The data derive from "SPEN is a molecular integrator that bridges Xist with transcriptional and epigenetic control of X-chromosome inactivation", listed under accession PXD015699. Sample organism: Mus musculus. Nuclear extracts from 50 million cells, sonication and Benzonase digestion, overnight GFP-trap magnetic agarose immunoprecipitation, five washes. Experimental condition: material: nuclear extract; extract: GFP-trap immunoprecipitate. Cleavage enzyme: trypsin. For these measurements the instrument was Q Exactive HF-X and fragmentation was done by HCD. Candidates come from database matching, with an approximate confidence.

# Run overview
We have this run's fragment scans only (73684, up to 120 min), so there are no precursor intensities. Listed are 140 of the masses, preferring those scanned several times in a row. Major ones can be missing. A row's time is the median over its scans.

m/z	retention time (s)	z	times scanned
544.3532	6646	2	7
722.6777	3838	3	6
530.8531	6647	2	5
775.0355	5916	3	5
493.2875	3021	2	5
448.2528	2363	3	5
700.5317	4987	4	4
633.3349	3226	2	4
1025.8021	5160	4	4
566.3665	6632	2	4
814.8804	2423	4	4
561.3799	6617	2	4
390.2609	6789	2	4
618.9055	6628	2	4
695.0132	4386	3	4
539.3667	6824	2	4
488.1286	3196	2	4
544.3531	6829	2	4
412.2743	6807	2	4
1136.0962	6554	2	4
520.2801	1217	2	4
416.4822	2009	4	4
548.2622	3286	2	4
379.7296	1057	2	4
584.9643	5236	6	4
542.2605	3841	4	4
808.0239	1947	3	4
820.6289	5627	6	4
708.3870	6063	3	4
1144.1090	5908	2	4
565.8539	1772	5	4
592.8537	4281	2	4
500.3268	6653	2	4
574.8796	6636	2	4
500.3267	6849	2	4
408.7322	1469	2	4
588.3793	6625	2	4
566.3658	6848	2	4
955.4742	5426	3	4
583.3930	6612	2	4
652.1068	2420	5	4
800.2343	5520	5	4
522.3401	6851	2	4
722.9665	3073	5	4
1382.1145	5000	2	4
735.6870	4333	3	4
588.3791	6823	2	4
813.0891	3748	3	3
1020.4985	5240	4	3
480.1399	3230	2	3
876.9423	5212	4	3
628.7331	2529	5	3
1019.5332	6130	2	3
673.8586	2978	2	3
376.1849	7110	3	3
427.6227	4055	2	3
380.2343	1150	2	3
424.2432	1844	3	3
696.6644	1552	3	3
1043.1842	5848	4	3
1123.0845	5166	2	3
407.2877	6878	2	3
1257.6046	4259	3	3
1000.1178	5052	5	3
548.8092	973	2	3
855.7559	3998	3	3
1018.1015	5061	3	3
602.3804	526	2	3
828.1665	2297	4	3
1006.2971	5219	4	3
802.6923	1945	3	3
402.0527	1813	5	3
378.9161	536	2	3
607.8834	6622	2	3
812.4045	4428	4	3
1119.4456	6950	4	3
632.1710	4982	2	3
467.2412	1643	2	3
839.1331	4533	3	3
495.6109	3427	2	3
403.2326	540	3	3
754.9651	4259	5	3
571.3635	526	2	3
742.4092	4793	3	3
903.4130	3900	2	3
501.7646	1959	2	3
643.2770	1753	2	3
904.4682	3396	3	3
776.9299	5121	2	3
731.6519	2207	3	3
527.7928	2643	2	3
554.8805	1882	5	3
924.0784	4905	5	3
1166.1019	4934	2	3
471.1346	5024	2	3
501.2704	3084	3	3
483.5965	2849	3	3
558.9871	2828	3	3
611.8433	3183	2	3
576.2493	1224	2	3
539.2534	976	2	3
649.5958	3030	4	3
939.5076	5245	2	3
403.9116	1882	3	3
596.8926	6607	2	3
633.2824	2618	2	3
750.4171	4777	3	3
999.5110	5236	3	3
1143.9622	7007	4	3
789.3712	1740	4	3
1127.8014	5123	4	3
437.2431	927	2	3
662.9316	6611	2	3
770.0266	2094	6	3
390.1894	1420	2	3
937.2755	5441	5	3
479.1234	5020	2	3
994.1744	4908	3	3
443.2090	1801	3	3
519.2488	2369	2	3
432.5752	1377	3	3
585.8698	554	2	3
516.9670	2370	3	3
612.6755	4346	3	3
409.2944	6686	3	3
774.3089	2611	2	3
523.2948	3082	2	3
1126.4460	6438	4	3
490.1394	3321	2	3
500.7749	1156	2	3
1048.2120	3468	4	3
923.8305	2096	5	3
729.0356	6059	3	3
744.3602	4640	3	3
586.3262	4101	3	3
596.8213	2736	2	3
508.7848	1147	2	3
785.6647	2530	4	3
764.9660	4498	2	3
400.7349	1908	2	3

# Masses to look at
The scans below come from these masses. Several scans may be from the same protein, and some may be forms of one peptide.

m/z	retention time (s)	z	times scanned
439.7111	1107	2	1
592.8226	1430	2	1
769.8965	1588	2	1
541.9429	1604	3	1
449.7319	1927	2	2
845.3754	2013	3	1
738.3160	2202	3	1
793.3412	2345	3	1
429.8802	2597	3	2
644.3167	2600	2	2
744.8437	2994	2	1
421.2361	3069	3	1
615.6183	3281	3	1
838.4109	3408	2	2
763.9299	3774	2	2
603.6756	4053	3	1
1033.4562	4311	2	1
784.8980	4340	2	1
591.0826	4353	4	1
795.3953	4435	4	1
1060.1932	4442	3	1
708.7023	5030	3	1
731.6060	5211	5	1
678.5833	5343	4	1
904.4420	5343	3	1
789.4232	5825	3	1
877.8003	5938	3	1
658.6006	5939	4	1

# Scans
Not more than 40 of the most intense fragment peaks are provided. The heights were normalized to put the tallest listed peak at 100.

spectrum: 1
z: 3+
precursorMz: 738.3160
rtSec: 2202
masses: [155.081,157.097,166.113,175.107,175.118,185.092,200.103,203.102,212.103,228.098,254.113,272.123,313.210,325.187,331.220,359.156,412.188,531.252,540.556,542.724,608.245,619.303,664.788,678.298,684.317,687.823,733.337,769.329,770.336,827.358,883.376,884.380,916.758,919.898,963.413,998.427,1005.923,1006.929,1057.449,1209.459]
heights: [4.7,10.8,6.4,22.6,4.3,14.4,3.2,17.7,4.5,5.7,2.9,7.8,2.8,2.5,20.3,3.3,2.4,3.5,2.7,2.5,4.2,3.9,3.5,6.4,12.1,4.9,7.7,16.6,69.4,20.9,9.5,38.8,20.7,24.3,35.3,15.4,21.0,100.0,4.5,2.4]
Annotation: no ion series assigned
Peptide: unknown

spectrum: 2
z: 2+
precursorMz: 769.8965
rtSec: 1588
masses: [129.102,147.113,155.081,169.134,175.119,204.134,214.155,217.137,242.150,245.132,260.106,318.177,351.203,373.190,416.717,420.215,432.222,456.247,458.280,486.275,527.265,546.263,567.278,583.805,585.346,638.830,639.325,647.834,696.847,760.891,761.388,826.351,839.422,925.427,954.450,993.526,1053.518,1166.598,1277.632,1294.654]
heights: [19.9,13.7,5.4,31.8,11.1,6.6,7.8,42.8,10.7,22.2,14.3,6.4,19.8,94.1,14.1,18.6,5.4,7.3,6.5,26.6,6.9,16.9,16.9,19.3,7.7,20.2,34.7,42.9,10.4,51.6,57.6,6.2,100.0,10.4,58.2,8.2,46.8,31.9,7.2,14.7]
Annotation: y1 (147.113); y2 (204.134); y4 (318.177); y6 (432.222); y8 (546.263); y10 (839.422); y10^2 (420.215); y11 (954.450); y12 (1053.518); y12^2 (527.265); y13 (1166.598); y13^2 (583.805); y14 (1294.654); y14^2 (647.834); b2 (245.132); b3 (373.190); b4 (486.275); b5 (585.346); b8 (993.526); b15^2 (696.847); y1-H2O (129.102); y14-NH3 (1277.632); y14-H2O^2 (638.830); y14-NH3^2 (639.325); a2 (217.137); a4 (458.280); prec-H2O^2 (760.891); prec-NH3^2 (761.388); int QL-CO (214.155); int QL (242.150); int MQ (260.106); int QLVD (456.247)
Peptide: LMQLVDHRGGGGGGGK
Conf.: 99%
Source protein: a variant or close relative of Probable ATP-dependent RNA helicase DDX17 (Ddx17, Q501J6)

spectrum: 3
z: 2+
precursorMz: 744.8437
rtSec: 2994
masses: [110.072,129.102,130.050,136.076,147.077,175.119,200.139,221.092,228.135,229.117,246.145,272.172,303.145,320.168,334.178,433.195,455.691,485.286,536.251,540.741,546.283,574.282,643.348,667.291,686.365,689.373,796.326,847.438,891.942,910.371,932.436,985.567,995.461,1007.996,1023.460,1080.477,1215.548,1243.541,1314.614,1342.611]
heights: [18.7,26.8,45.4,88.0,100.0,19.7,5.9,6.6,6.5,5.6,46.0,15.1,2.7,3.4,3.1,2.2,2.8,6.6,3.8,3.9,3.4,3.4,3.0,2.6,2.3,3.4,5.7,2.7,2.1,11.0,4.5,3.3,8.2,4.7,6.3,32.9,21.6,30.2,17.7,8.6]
Annotation: y1 (147.077); y2 (246.145); b2 (320.168); b4 (536.251); b5 (667.291); b6 (796.326); b7 (910.371); b7^2 (455.691); b8 (1023.460); b9 (1080.477); b9^2 (540.741); b10 (1243.541); b11 (1342.611); y1-NH3 (130.050); y2-H2O (228.135); y2-NH3 (229.117); b2-NH3 (303.145); a8 (995.461); a10 (1215.548); a11 (1314.614); int GY (221.092); int LGY (334.178); imm Y (136.076)
Peptide: YRSEMENLGYVQ
Conf.: 99%
Source protein: Zinc finger matrin-type protein 3 (Zmat3, B9EI21)

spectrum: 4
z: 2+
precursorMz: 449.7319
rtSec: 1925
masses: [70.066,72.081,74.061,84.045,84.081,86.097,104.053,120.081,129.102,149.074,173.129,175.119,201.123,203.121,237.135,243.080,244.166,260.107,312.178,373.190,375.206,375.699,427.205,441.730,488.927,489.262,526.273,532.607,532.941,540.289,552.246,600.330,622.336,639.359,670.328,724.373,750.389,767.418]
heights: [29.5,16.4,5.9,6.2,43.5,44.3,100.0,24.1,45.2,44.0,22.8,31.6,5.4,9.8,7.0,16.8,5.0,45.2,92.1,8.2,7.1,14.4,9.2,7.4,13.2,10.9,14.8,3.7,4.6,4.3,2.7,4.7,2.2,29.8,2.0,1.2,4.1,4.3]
Annotation: y1 (175.119); y2 (312.178); y3 (427.205); y4 (526.273); y5 (639.359); y6 (767.418); b2 (260.107); b3 (373.190); y5-NH3 (622.336); y6-NH3 (750.389); y6-H2O^2 (375.206); y6-NH3^2 (375.699); b2-NH3 (243.080); imm V (72.081); imm Q-NH3 (84.045); imm L/I (86.097); imm M (104.053)
Peptide: MQLVDHR
Conf.: 99%
Source protein: Probable ATP-dependent RNA helicase DDX17 (Ddx17, Q501J6)

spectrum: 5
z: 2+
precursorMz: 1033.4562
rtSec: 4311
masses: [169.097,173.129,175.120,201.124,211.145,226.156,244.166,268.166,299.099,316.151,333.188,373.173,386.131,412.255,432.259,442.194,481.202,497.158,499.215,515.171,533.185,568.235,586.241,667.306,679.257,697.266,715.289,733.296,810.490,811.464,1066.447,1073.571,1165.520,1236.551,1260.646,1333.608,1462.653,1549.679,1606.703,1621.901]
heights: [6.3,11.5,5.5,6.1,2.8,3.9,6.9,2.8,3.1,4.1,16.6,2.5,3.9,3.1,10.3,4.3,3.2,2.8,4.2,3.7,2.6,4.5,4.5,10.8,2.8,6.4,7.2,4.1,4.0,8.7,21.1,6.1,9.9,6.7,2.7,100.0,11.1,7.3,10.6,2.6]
Annotation: y1 (175.120); y3 (333.188); y4 (432.259); y10 (1066.447); y11 (1165.520); y12 (1236.551); y13 (1333.608); y13^2 (667.306); y14 (1462.653); y15 (1549.679); y16 (1606.703); b2 (201.124); b3 (316.151); b4 (373.173); b8 (733.296); b5-H2O (442.194); b6-H2O (499.215); b7-H2O (586.241); b8-H2O (715.289); a2 (173.129); int PA (169.097); int PAV (268.166)
Peptide: SLDGSGSEPAVCE[Dehydrated]M[Oxidation]CGIVGTR
Conf.: 85%
Source protein: Lethal(3)malignant brain tumor-like protein 2 (L3mbtl2, P59178)

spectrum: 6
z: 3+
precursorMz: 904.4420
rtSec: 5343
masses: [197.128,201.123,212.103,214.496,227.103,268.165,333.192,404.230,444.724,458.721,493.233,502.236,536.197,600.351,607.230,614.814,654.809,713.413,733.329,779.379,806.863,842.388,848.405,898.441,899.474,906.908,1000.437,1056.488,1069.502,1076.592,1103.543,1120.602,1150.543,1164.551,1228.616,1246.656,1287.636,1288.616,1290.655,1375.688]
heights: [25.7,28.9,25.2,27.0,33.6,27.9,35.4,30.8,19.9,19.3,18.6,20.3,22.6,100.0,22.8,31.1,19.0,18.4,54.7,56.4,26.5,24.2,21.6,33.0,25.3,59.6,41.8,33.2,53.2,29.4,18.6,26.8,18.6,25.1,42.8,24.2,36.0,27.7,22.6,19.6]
Annotation: y2 (333.192); y3 (404.230); y5 (600.351); y10 (1246.656); y11 (1375.688); y14^2 (898.441); b6 (779.379); b7^2 (458.721); b8^2 (502.236); b9 (1150.543); b11^2 (733.329); b12^2 (806.863); b13^2 (842.388); b14^2 (906.908); b16^2 (1056.488); b8-H2O^2 (493.233); a2 (201.123); int PV (197.128); int PVA (268.165)
Peptide: DLREQHHSFWEFAEWIPVAWK
Conf.: 99%
Source protein: General transcription factor 3C polypeptide 2 (Gtf3c2, Q8BL74)

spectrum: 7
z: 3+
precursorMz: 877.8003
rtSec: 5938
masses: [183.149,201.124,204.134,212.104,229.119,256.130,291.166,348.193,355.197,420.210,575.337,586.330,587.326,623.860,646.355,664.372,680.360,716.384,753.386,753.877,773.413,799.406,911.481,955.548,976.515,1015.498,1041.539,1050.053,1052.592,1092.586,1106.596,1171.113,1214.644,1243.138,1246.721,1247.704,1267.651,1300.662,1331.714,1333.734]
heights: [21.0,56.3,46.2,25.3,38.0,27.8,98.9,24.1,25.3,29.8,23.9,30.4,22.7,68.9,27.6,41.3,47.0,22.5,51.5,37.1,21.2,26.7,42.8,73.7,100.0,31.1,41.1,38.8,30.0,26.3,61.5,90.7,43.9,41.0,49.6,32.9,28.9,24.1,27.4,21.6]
Annotation: y2 (204.134); y3 (291.166); y4 (420.210); y6 (680.360); y12 (1331.714); b2 (229.119); b7 (799.406); b9 (1015.498); b12 (1300.662); b18^2 (976.515); b19^2 (1050.053); b20^2 (1106.596); b21^2 (1171.113); b22^2 (1214.644); b23^2 (1243.138); b19-NH3^2 (1041.539); a2 (201.124); int TPG (256.130)
Peptide: DLERGVEICIATPGRLIDFLESGK
Conf.: 90%
Source protein: Probable ATP-dependent RNA helicase DDX17 (Ddx17, Q501J6)

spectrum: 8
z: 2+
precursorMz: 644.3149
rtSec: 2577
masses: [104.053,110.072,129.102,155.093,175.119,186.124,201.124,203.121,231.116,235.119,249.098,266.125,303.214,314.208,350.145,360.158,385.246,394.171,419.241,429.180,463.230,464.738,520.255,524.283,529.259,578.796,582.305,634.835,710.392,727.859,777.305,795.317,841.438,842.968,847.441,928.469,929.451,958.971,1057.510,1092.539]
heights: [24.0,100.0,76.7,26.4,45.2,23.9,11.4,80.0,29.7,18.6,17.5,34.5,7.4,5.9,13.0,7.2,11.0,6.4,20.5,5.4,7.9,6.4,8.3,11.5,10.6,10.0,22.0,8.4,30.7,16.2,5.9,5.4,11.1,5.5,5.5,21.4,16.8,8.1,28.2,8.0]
Annotation: y1 (175.119); y3 (419.241); y4 (582.305); y5 (710.392); y6 (841.438); y7 (928.469); y7^2 (464.738); y8 (1057.510); y8^2 (529.259); y9^2 (578.796); b2 (231.116); b3 (360.158); y8-H2O^2 (520.255); b4-H2O (429.180); a2 (203.121); imm M (104.053)
Peptide: MVESMKYPFR
Conf.: 99%
Source protein: Lethal(3)malignant brain tumor-like protein 2 (L3mbtl2, P59178)

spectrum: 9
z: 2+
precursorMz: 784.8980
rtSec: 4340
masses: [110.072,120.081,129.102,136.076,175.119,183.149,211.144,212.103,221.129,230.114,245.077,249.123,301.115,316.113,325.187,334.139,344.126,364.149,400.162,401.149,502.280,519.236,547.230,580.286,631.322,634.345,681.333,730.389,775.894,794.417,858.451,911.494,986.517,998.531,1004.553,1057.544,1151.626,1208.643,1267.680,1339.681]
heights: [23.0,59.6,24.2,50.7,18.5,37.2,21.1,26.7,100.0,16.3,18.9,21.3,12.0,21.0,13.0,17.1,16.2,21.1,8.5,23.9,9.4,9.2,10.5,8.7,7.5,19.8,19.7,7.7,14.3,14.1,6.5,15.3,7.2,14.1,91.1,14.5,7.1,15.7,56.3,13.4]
Annotation: y1 (175.119); y4 (580.286); y5 (681.333); y6 (794.417); y8 (1004.553); y9 (1151.626); y10 (1208.643); y11 (1339.681); b2 (230.114); b2-H2O (212.103); b3-NH3 (344.126); b4-H2O (400.162); b4-NH3 (401.149); b5-H2O (547.230); prec-H2O^2 (775.894); int PL-CO (183.149); int PL (211.144); imm F (120.081); imm Y (136.076)
Peptide: QTMGFPLLTYQNR
Conf.: 99%
Source protein: DNA-directed RNA polymerase I subunit RPA2 (Polr1b, P70700)
Probable second peptide in the scan: TFDEAASTYVPIAQQVEAFHK, 3+, precursor 784.72. Ions: b2 (249.123); b3 (364.149); y4 (502.280); y5 (631.322); y6 (730.389); y7 (858.451); y9 (1057.544); y11 (1267.680)

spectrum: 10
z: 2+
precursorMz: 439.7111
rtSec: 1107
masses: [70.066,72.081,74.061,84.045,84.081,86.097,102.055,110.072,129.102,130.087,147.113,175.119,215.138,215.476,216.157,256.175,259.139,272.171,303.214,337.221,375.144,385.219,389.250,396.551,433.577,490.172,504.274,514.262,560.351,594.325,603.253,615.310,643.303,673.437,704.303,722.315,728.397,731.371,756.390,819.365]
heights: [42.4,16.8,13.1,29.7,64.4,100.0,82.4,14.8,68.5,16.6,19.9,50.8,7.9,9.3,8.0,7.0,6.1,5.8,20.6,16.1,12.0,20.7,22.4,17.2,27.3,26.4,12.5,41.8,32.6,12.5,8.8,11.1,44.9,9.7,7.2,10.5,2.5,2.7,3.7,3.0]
Annotation: y1 (175.119); y3 (389.250); y4 (504.274); y6 (722.315); b3 (375.144); b4 (490.172); b5 (603.253); b6 (704.303); y2-NH3 (259.139); imm T (74.061); imm L/I (86.097)
Peptide: RCDDLTR
Conf.: 99%
Source protein: Probable ATP-dependent RNA helicase DDX17 (Ddx17, Q501J6)

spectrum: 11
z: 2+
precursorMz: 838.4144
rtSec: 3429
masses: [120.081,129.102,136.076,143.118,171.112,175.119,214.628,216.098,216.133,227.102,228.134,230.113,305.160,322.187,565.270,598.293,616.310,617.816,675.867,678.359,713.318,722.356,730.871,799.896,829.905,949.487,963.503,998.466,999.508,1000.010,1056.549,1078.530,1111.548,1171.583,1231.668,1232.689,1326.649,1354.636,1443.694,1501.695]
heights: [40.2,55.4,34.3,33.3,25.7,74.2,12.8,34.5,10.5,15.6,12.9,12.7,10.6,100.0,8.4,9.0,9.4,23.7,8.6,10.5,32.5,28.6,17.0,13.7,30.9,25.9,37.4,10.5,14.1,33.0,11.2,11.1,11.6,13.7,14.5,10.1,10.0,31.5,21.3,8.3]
Annotation: y1 (175.119); y2 (322.187); y4 (565.270); y5 (678.359); y7 (963.503); y8 (1078.530); y9^2 (617.816); y11^2 (730.871); b2 (216.098); b5 (598.293); b6 (713.318); b8 (998.466); b9 (1111.548); b11 (1354.636); b12 (1501.695); y2-NH3 (305.160); y11-NH3 (1443.694); y11-NH3^2 (722.356); a11 (1326.649); prec-NH3^2 (829.905); int PE (227.102); int LN (228.134); imm F (120.081)
Peptide: SQPERDWVLNEFR
Conf.: 99%
Source protein: Probable ATP-dependent RNA helicase DDX17 (Ddx17, Q501J6)

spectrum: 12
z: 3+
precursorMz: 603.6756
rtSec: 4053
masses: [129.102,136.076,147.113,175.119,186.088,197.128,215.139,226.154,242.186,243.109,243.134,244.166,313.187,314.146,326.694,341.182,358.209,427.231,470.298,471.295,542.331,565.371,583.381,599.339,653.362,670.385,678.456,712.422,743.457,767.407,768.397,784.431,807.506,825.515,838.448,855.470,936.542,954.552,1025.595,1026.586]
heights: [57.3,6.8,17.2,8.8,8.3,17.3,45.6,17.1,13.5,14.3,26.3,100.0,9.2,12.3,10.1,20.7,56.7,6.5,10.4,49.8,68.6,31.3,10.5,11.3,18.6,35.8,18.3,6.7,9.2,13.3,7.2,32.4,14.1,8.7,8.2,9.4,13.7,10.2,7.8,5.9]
Annotation: y1 (147.113); y2 (244.166); y3 (358.209); y4 (471.295); y5 (542.331); y6 (670.385); y7 (784.431); y8 (855.470); b2 (243.134); b5 (583.381); b7 (825.515); b8 (954.552); b9 (1025.595); y1-H2O (129.102); y2-H2O (226.154); y3-NH3 (341.182); y6-NH3 (653.362); y7-NH3 (767.407); y8-NH3 (838.448); b5-H2O (565.371); b6-H2O (678.456); b7-H2O (807.506); b8-H2O (936.542); a2 (215.139); int AN (186.088); int IK (242.186); int NQ (243.109); int QAI (313.187); int ANQ (314.146); int NQAI (427.231); int KVLE (470.298)
Peptide: ELIKVLEEANQAINPK
Conf.: 99%
Source protein: Probable ATP-dependent RNA helicase DDX17 (Ddx17, Q501J6)

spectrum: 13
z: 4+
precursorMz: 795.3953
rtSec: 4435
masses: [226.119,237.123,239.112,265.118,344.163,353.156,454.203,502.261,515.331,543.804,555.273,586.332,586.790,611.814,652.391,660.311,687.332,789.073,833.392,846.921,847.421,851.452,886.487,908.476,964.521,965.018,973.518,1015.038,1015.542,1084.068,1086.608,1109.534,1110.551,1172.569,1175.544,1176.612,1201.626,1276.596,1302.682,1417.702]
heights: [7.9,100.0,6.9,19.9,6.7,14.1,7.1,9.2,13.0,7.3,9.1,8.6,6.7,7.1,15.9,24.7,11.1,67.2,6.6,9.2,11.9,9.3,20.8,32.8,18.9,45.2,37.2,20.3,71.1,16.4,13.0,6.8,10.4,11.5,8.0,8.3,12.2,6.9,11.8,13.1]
Annotation: y4 (515.331); y5 (652.391); y7 (886.487); y8 (973.518); y9 (1086.608); y9^2 (543.804); y10 (1201.626); y11 (1302.682); y12 (1417.702); y14^2 (846.921); b2 (265.118); b11^2 (687.332); a2 (237.123); y14^2+i (847.421)
Peptide: TYTETINHHYLLFQDTDLSSFHNLLR
Conf.: 90%
Source protein: General transcription factor 3C polypeptide 2 (Gtf3c2, Q8BL74)

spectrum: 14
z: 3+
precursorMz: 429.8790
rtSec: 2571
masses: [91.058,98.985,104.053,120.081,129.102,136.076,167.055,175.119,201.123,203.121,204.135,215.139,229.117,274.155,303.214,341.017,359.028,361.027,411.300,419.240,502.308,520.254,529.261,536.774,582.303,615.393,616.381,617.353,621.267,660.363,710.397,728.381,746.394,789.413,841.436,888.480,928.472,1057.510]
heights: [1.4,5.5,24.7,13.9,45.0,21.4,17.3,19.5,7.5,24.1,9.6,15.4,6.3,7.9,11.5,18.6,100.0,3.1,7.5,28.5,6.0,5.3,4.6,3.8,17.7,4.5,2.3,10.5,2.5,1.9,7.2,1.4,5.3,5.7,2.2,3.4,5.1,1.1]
The same neutral mass as scan 8, in a different charge state and at about the same time. Recurring here: that scan's y1, y3, y4, y5, y6, y7, y8 and y8^2.
Annotation: y1 (175.119); y3 (419.240); y4 (582.303); y5 (710.397); y6 (841.436); y7 (928.472); y8 (1057.510); y8^2 (529.261); y8-H2O^2 (520.254); a2 (203.121); imm M (104.053); imm F (120.081); imm Y (136.076)
Peptide: MVESMKYPFR
Conf.: 99%
Source protein: Lethal(3)malignant brain tumor-like protein 2 (L3mbtl2, P59178)

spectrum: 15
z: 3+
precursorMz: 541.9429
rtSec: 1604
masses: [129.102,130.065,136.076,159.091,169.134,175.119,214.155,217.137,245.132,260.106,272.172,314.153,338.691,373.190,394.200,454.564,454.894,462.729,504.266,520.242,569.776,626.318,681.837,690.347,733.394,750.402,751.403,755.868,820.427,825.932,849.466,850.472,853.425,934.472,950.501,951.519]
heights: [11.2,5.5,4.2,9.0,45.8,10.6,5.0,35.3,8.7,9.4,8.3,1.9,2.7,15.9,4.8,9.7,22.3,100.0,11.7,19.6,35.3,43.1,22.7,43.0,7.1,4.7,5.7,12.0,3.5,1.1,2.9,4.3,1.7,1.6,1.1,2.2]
Annotation: y1 (175.119); y10^2 (394.200); y11^2 (462.729); y12^2 (520.242); y13^2 (569.776); y14^2 (626.318); y15^2 (690.347); y16^2 (755.868); b2 (245.132); b3 (373.190); y15-NH3^2 (681.837); a2 (217.137); int MQ (260.106)
Peptide: LMQLVDHRGGGGGGGGR
Conf.: 99%
Source protein: Probable ATP-dependent RNA helicase DDX17 (Ddx17, Q501J6)

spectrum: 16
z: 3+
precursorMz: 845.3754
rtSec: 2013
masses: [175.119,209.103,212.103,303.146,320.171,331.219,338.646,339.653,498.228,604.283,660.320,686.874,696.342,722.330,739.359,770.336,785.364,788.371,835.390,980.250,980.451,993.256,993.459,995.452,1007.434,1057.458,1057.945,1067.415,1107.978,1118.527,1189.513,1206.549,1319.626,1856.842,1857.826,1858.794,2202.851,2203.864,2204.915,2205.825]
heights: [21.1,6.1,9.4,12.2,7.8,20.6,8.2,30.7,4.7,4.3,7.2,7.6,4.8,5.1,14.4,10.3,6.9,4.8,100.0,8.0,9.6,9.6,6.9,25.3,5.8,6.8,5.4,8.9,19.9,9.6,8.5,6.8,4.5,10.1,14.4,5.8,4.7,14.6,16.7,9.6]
Annotation: y1 (175.119); y2 (331.219); y5^2 (339.653); y12^2 (770.336); y18^2 (1057.458); y19^2 (1107.978); b2 (320.171); b9 (995.452); b9^2 (498.228); b11 (1206.549); b12 (1319.626); b12^2 (660.320); y8-NH3 (1067.415); b2-NH3 (303.146); b11-NH3 (1189.513); int NP (212.103)
Peptide: YRTTSSANNPNLMYQDECDRR
Conf.: 90%
Source protein: Probable ATP-dependent RNA helicase DDX17 (Ddx17, Q501J6)

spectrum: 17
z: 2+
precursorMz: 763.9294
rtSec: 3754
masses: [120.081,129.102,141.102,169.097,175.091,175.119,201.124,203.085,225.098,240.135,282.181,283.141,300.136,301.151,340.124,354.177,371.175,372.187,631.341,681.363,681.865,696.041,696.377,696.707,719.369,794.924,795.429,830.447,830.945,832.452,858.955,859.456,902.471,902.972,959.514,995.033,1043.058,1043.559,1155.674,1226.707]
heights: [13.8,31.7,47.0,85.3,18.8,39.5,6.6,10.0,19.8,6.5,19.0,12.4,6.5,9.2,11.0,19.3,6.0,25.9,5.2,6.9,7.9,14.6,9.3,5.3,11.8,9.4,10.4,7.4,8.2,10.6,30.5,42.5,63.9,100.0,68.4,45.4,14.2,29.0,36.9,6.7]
Annotation: y1 (175.119); y7 (719.369); y8 (832.452); y11 (1155.674); y12 (1226.707); b3 (301.151); b4 (372.187); b3-H2O (283.141); b4-H2O (354.177)
Peptide: [Formyl]-SGKAPILIATDVASR
Conf.: 30%
Source protein: Probable ATP-dependent RNA helicase DDX17 (Ddx17, Q501J6), if the peptide is right

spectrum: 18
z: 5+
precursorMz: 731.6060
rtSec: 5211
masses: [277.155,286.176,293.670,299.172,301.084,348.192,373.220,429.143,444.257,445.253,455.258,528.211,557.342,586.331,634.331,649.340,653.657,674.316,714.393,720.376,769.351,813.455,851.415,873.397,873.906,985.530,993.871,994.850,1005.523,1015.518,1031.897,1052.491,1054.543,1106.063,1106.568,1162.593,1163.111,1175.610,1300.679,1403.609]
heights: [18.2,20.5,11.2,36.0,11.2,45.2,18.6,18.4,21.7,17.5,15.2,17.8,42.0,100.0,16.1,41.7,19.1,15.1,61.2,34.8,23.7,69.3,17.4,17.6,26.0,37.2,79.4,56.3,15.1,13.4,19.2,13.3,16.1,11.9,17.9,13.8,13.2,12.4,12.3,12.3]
Annotation: y3 (373.220); y4 (444.257); y5 (557.342); y18^2 (985.530); y27^3 (993.871); b3 (286.176); int LAY (348.192)
Peptide: TLAYLLPAIVHINHQPYLERGDGPICLVLAPTR
Conf.: 60%
Source protein: Probable ATP-dependent RNA helicase DDX17 (Ddx17, Q501J6), if the peptide is right

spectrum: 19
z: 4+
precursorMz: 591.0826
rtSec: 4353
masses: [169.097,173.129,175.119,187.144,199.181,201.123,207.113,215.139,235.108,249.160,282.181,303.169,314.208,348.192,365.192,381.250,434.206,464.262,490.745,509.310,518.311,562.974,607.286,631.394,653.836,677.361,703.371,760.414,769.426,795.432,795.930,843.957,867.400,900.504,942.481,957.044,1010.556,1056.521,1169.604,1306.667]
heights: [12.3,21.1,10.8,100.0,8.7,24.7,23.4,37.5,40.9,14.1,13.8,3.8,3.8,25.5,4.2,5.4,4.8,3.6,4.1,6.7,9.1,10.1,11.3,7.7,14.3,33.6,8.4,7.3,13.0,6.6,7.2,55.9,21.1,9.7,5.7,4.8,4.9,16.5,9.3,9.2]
Annotation: y1 (175.119); y5 (677.361); y7 (942.481); y8 (1056.521); y9 (1169.604); y10 (1306.667); y10^2 (653.836); y11^2 (703.371); y13^2 (795.432); y14^2 (843.957); y14^3 (562.974); y15^2 (900.504); y16^2 (957.044); b2 (215.139); a2 (187.144); int PA (169.097); int AY-CO (207.113); int AY (235.108); int LPA (282.181); int LAY (348.192); int HIN (365.192); int PAIV (381.250); int VHIN (464.262); int PAIVH (518.311); int PAIVHI (631.394); y13^2+i (795.930)
Peptide: TLAYLLPAIVHINHQPYLER
Conf.: 99%
Source protein: Probable ATP-dependent RNA helicase DDX17 (Ddx17, Q501J6)

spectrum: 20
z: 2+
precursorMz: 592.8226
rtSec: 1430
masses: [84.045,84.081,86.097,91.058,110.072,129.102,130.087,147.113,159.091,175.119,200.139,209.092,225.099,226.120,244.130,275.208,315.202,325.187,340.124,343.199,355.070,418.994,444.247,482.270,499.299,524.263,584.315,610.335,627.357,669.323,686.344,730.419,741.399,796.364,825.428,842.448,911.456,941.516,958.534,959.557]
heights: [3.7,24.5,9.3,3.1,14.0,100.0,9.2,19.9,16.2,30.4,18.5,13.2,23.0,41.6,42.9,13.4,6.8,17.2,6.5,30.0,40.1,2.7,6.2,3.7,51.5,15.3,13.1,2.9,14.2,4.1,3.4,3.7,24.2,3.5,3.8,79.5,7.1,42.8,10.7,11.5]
Annotation: y1 (175.119); y5 (499.299); y6 (627.357); y7 (741.399); y8 (842.448); y9 (941.516); b2 (244.130); b3 (343.199); b4 (444.247); b6 (686.344); y5-NH3 (482.270); y6-NH3 (610.335); y8-NH3 (825.428); b2-H2O (226.120); b3-H2O (325.187); b6-NH3 (669.323); a3 (315.202); prec-NH3^2 (584.315); imm Q-NH3 (84.045); imm K-NH3 (84.081); imm L/I (86.097)
Peptide: DKVTNQPLGGR
Conf.: 99%
Source protein: DNA-directed RNA polymerase I subunit RPA2 (Polr1b, P70700)

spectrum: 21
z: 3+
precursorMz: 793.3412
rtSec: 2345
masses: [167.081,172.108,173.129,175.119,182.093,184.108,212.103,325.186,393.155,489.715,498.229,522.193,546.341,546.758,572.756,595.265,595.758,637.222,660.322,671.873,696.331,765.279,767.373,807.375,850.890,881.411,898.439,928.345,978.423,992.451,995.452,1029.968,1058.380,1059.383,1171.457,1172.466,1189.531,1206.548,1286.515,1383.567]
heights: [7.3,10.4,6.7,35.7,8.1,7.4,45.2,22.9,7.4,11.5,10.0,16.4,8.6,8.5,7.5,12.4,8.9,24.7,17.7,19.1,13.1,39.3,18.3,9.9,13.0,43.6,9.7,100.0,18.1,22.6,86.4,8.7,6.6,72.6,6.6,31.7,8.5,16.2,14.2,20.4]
Compared with scan 16, this peptide measures about 156.10 Da lighter. The peaks in common include that scan's b9, b9^2, b11, b12^2 and y1.
Annotation: y1 (175.119); y3 (393.155); y4 (522.193); y5 (637.222); y6 (765.279); y7 (928.345); y8 (1059.383); y9 (1172.466); y10 (1286.515); y11 (1383.567); b6 (696.331); b7 (767.373); b8 (881.411); b9 (995.452); b9^2 (498.229); b10^2 (546.758); b11 (1206.548); b12^2 (660.322); b14^2 (807.375); b9-NH3 (978.423); b9-NH3^2 (489.715); b11-NH3 (1189.531); b11-NH3^2 (595.265); int NP-CO (184.108); int NP (212.103); int PNL (325.186)
Peptide: YRTTSSANNPNLMYQDECDR
Conf.: 99%
Source protein: Probable ATP-dependent RNA helicase DDX17 (Ddx17, Q501J6)

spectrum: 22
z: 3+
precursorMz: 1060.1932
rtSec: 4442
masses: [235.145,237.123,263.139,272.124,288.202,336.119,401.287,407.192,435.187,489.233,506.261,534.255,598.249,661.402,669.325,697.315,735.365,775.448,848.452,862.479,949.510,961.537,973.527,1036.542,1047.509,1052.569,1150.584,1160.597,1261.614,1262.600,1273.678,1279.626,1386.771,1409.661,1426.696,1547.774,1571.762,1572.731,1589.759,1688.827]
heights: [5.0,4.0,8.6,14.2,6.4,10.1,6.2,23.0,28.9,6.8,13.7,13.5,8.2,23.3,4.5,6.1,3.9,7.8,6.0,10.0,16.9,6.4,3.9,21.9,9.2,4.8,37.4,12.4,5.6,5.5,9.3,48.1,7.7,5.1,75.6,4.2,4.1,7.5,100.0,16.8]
Annotation: y2 (288.202); y3 (401.287); y8 (973.527); b12-NH3^2 (735.365); a2 (237.123)
Peptide: TYTETINHHYLLFQDTDLSSFHNLLR
Conf.: 60%
Source protein: General transcription factor 3C polypeptide 2 (Gtf3c2, Q8BL74), if the peptide is right
Probable second peptide in the scan: YKDTNLLILFKEDYFAK, 2+, precursor 1061.07. Ions: b3 (407.192); b7 (848.452); b8 (961.537); y8 (1047.509); y9 (1160.597); y10 (1273.678); y11 (1386.771)

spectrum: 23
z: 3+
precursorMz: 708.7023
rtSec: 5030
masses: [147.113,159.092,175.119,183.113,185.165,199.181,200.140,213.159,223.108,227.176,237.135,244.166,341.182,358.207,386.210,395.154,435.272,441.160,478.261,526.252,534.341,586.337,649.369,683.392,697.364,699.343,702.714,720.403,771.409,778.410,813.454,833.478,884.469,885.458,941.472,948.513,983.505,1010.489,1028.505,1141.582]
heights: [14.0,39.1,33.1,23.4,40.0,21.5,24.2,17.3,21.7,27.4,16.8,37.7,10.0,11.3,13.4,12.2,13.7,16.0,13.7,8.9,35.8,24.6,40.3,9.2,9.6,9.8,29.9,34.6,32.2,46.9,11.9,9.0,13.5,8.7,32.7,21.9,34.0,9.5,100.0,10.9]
Annotation: y1 (175.119); y3 (435.272); y4 (534.341); y5 (649.369); y6 (778.410); y7 (941.472); y8 (1028.505); y9 (1141.582); b2 (213.159); b6 (683.392); b8 (983.505); y8-H2O (1010.489); a2 (185.165); int IL-CO (199.181); int IL (227.176); imm W (159.092)
Peptide: VILGHYNWLSYEDVFIR
Conf.: 99%
Source protein: Fatty acid CoA ligase Acsl3 (Acsl3, Q9CZW4)

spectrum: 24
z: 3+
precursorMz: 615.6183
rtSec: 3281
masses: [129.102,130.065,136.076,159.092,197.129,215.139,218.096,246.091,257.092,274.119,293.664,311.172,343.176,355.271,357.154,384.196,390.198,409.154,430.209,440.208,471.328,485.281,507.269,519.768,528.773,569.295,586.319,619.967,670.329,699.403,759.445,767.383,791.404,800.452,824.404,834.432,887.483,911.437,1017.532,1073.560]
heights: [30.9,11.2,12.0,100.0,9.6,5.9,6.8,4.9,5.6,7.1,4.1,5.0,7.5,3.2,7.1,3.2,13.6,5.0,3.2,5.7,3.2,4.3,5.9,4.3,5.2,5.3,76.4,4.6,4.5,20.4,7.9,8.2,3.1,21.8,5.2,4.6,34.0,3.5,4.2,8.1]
Annotation: y4 (507.269); y5 (670.329); y6 (767.383); y6^2 (384.196); y7 (824.404); y8 (911.437); b2 (246.091); b3 (409.154); y3-NH3 (343.176); a2 (218.096); imm Y (136.076)
Peptide: NMYPVQSNSGPYFNAR
Conf.: 90%
Source protein: Zinc finger matrin-type protein 3 (Zmat3, B9EI21)
Probable second peptide in the scan: GVWSTLPVNEK, 2+, precursor 615.33. Ions: y3 (390.198); b4 (430.209); y5 (586.319); y6 (699.403); y7 (800.452); y8 (887.483); y9 (1073.560)

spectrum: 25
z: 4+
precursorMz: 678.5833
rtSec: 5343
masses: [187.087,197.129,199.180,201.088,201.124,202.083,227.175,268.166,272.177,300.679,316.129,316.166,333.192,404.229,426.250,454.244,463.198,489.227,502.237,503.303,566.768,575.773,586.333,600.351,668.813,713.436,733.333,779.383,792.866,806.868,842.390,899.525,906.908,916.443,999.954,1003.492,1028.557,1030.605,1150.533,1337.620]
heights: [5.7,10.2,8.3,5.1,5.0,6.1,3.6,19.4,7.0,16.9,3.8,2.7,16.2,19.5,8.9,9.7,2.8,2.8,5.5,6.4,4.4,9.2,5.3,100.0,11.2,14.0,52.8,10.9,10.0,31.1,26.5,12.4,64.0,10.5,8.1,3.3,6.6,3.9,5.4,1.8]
The same neutral mass as scan 6, in a different charge state and at about the same time. Shared peaks include that scan's b9, b11^2, b12^2, b13^2, b14^2, y2, y3 and y5.
Annotation: y2 (333.192); y3 (404.229); y4 (503.303); y5 (600.351); y5^2 (300.679); y6 (713.436); y7 (899.525); y8 (1028.557); b6 (779.383); b7 (916.443); b8^2 (502.237); b9 (1150.533); b9^2 (575.773); b10^2 (668.813); b11^2 (733.333); b11^3 (489.227); b12^2 (806.868); b13^2 (842.390); b14^2 (906.908); b15^2 (999.954); y2-NH3 (316.166); b9-H2O^2 (566.768); a2 (201.124); int PV (197.129); int AE (201.088); int PVA (268.166); int WE (316.129); int PVAW (454.244); int FWE (463.198)
Peptide: DLREQHHSFWEFAEWIPVAWK
Conf.: 99%
Source protein: General transcription factor 3C polypeptide 2 (Gtf3c2, Q8BL74)

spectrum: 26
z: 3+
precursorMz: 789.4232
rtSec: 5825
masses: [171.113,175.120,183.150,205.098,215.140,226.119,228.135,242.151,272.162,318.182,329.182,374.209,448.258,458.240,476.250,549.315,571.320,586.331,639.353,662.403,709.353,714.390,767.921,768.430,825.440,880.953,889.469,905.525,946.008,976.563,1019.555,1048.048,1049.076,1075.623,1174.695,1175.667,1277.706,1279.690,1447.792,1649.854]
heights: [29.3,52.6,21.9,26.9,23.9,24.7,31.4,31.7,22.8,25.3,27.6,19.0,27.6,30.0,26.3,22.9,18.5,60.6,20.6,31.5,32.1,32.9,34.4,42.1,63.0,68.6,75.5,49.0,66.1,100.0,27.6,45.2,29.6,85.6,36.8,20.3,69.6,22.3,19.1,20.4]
Annotation: y1 (175.120); y4 (549.315); y5 (662.403); y7 (905.525); y8 (976.563); y9 (1075.623); y10 (1174.695); y11 (1277.706); y11^2 (639.353); y13 (1447.792); y14^2 (767.921); y15 (1649.854); y15^2 (825.440); y16^2 (889.469); y17^2 (946.008); y18^2 (1019.555); y19^2 (1048.048); b3 (272.162); b4 (329.182); b5 (476.250); y16-NH3^2 (880.953); b5-H2O (458.240); b6-H2O (571.320); a5 (448.258); int GL (171.113); int GF (205.098); int LN (228.135); int LQ (242.151); int LGF (318.182)
Peptide: TGLGFLQDSGLCVVADKLNFLR
Conf.: 99%
Source protein: DNA-directed RNA polymerase I subunit RPA2 (Polr1b, P70700)

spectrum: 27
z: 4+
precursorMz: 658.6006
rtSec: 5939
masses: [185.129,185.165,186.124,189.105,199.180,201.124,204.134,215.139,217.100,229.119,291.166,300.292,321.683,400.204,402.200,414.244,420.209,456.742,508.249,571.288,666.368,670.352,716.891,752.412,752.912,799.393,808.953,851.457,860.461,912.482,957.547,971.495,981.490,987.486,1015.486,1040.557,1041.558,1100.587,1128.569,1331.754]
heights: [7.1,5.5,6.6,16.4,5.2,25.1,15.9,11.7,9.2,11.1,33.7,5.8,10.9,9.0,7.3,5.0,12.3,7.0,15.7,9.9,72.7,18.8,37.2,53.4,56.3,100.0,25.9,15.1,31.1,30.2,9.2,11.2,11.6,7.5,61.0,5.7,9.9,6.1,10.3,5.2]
The same neutral mass as scan 7, in a different charge state and at about the same time. The peaks in common include scan 7's b2, b7, b9, y2, y3 and y4.
Annotation: y2 (204.134); y3 (291.166); y4 (420.209); y12^2 (666.368); y13^2 (716.891); y14^2 (752.412); y15^2 (808.953); y16^2 (860.461); b2 (229.119); b5 (571.288); b6 (670.352); b7 (799.393); b7^2 (400.204); b8 (912.482); b8^2 (456.742); b9 (1015.486); b9^2 (508.249); b10 (1128.569); y2-H2O (186.124); y4-H2O (402.200); y16-H2O^2 (851.457); a2 (201.124); a9 (987.486); int IA (185.129); int IC-CO (189.105); int IC (217.100); y14^2+i (752.912)
Peptide: DLERGVEICIATPGRLIDFLESGK
Conf.: 99%
Source protein: Probable ATP-dependent RNA helicase DDX17 (Ddx17, Q501J6)

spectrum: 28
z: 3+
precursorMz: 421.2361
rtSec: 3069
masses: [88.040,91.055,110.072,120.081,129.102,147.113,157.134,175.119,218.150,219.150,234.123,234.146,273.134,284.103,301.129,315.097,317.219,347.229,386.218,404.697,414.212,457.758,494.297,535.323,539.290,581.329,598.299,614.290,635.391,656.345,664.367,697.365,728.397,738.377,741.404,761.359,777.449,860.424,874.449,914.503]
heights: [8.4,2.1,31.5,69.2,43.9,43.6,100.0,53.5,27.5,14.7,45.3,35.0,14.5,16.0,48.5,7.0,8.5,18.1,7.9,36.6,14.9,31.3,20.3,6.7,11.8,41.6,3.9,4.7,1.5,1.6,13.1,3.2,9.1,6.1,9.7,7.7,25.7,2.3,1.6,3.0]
Annotation: y1 (147.113); y2 (218.150); y3 (317.219); y5 (535.323); y6 (664.367); y7 (777.449); y8 (914.503); y8^2 (457.758); y9^2 (539.290); y1-H2O (129.102); b4-H2O^2 (234.123); a2 (157.134); int YH-CO (273.134); int YH (301.129); int IYH (414.212); imm H (110.072); imm F (120.081)
Peptide: AIYHLEAFVAK
Conf.: 99%
Source protein: Replication factor C subunit 3 (Rfc3, Q8R323)
Probable second peptide in the scan: NFSFLSK, 2+, precursor 421.72. Ions: y2 (234.146); y3 (347.229); y4 (494.297); y5 (581.329); y6 (728.397)

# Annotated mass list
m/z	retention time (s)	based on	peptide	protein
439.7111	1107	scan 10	RCDDLTR	Ddx17
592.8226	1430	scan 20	DKVTNQPLGGR	Polr1b
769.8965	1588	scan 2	LMQLVDHRGGGGGGGK	a variant or close relative of Ddx17
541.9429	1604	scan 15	LMQLVDHRGGGGGGGGR	Ddx17
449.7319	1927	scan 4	MQLVDHR	Ddx17
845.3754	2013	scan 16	YRTTSSANNPNLMYQDECDRR	Ddx17
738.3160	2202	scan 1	unknown	-
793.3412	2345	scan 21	YRTTSSANNPNLMYQDECDR	Ddx17
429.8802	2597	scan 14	MVESMKYPFR	L3mbtl2
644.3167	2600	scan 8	MVESMKYPFR	L3mbtl2
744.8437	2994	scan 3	YRSEMENLGYVQ	Zmat3
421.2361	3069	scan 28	AIYHLEAFVAK	Rfc3
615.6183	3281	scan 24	NMYPVQSNSGPYFNAR	Zmat3
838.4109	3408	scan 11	SQPERDWVLNEFR	Ddx17
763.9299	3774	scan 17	[Formyl]-SGKAPILIATDVASR (only a guess)	Ddx17, if the peptide is right
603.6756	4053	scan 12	ELIKVLEEANQAINPK	Ddx17
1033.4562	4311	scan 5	SLDGSGSEPAVCE[Dehydrated]M[Oxidation]CGIVGTR	L3mbtl2
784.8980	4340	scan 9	QTMGFPLLTYQNR	Polr1b
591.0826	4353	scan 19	TLAYLLPAIVHINHQPYLER	Ddx17
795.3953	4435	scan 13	TYTETINHHYLLFQDTDLSSFHNLLR	Gtf3c2
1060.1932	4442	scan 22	TYTETINHHYLLFQDTDLSSFHNLLR (uncertain)	Gtf3c2, if the peptide is right
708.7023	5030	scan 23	VILGHYNWLSYEDVFIR	Acsl3
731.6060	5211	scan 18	TLAYLLPAIVHINHQPYLERGDGPICLVLAPTR (uncertain)	Ddx17, if the peptide is right
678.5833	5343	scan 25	DLREQHHSFWEFAEWIPVAWK	Gtf3c2
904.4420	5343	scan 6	DLREQHHSFWEFAEWIPVAWK	Gtf3c2
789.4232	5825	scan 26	TGLGFLQDSGLCVVADKLNFLR	Polr1b
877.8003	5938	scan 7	DLERGVEICIATPGRLIDFLESGK	Ddx17
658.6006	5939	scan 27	DLERGVEICIATPGRLIDFLESGK	Ddx17

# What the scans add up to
- Scans 2, 4, 7, 10, 11, 12, 15, 16, 19, 21 and 27: 10 peptides of Probable ATP-dependent RNA helicase DDX17 (Ddx17, Q501J6) or of its close relatives. Scans 17 and 18 may belong here too.
- Scans 3 and 24: 2 peptides of Zinc finger matrin-type protein 3 (Zmat3, B9EI21). These scans cover residues 212-227 and 279-290 of its 290 residues.
- Scans 5, 8 and 14: 2 peptides of Lethal(3)malignant brain tumor-like protein 2 (L3mbtl2, P59178). These scans cover residues 79-99 and 315-324 of its 703 residues.
- Scans 6, 13 and 25: 2 peptides of General transcription factor 3C polypeptide 2 (Gtf3c2, Q8BL74). These scans cover residues 312-332 and 782-807 of its 907 residues. Scan 22 may belong here too.
- Scans 9, 20 and 26: 3 peptides of DNA-directed RNA polymerase I subunit RPA2 (Polr1b, P70700). These scans cover residues 443-464, 694-706 and 1019-1029 of its 1135 residues.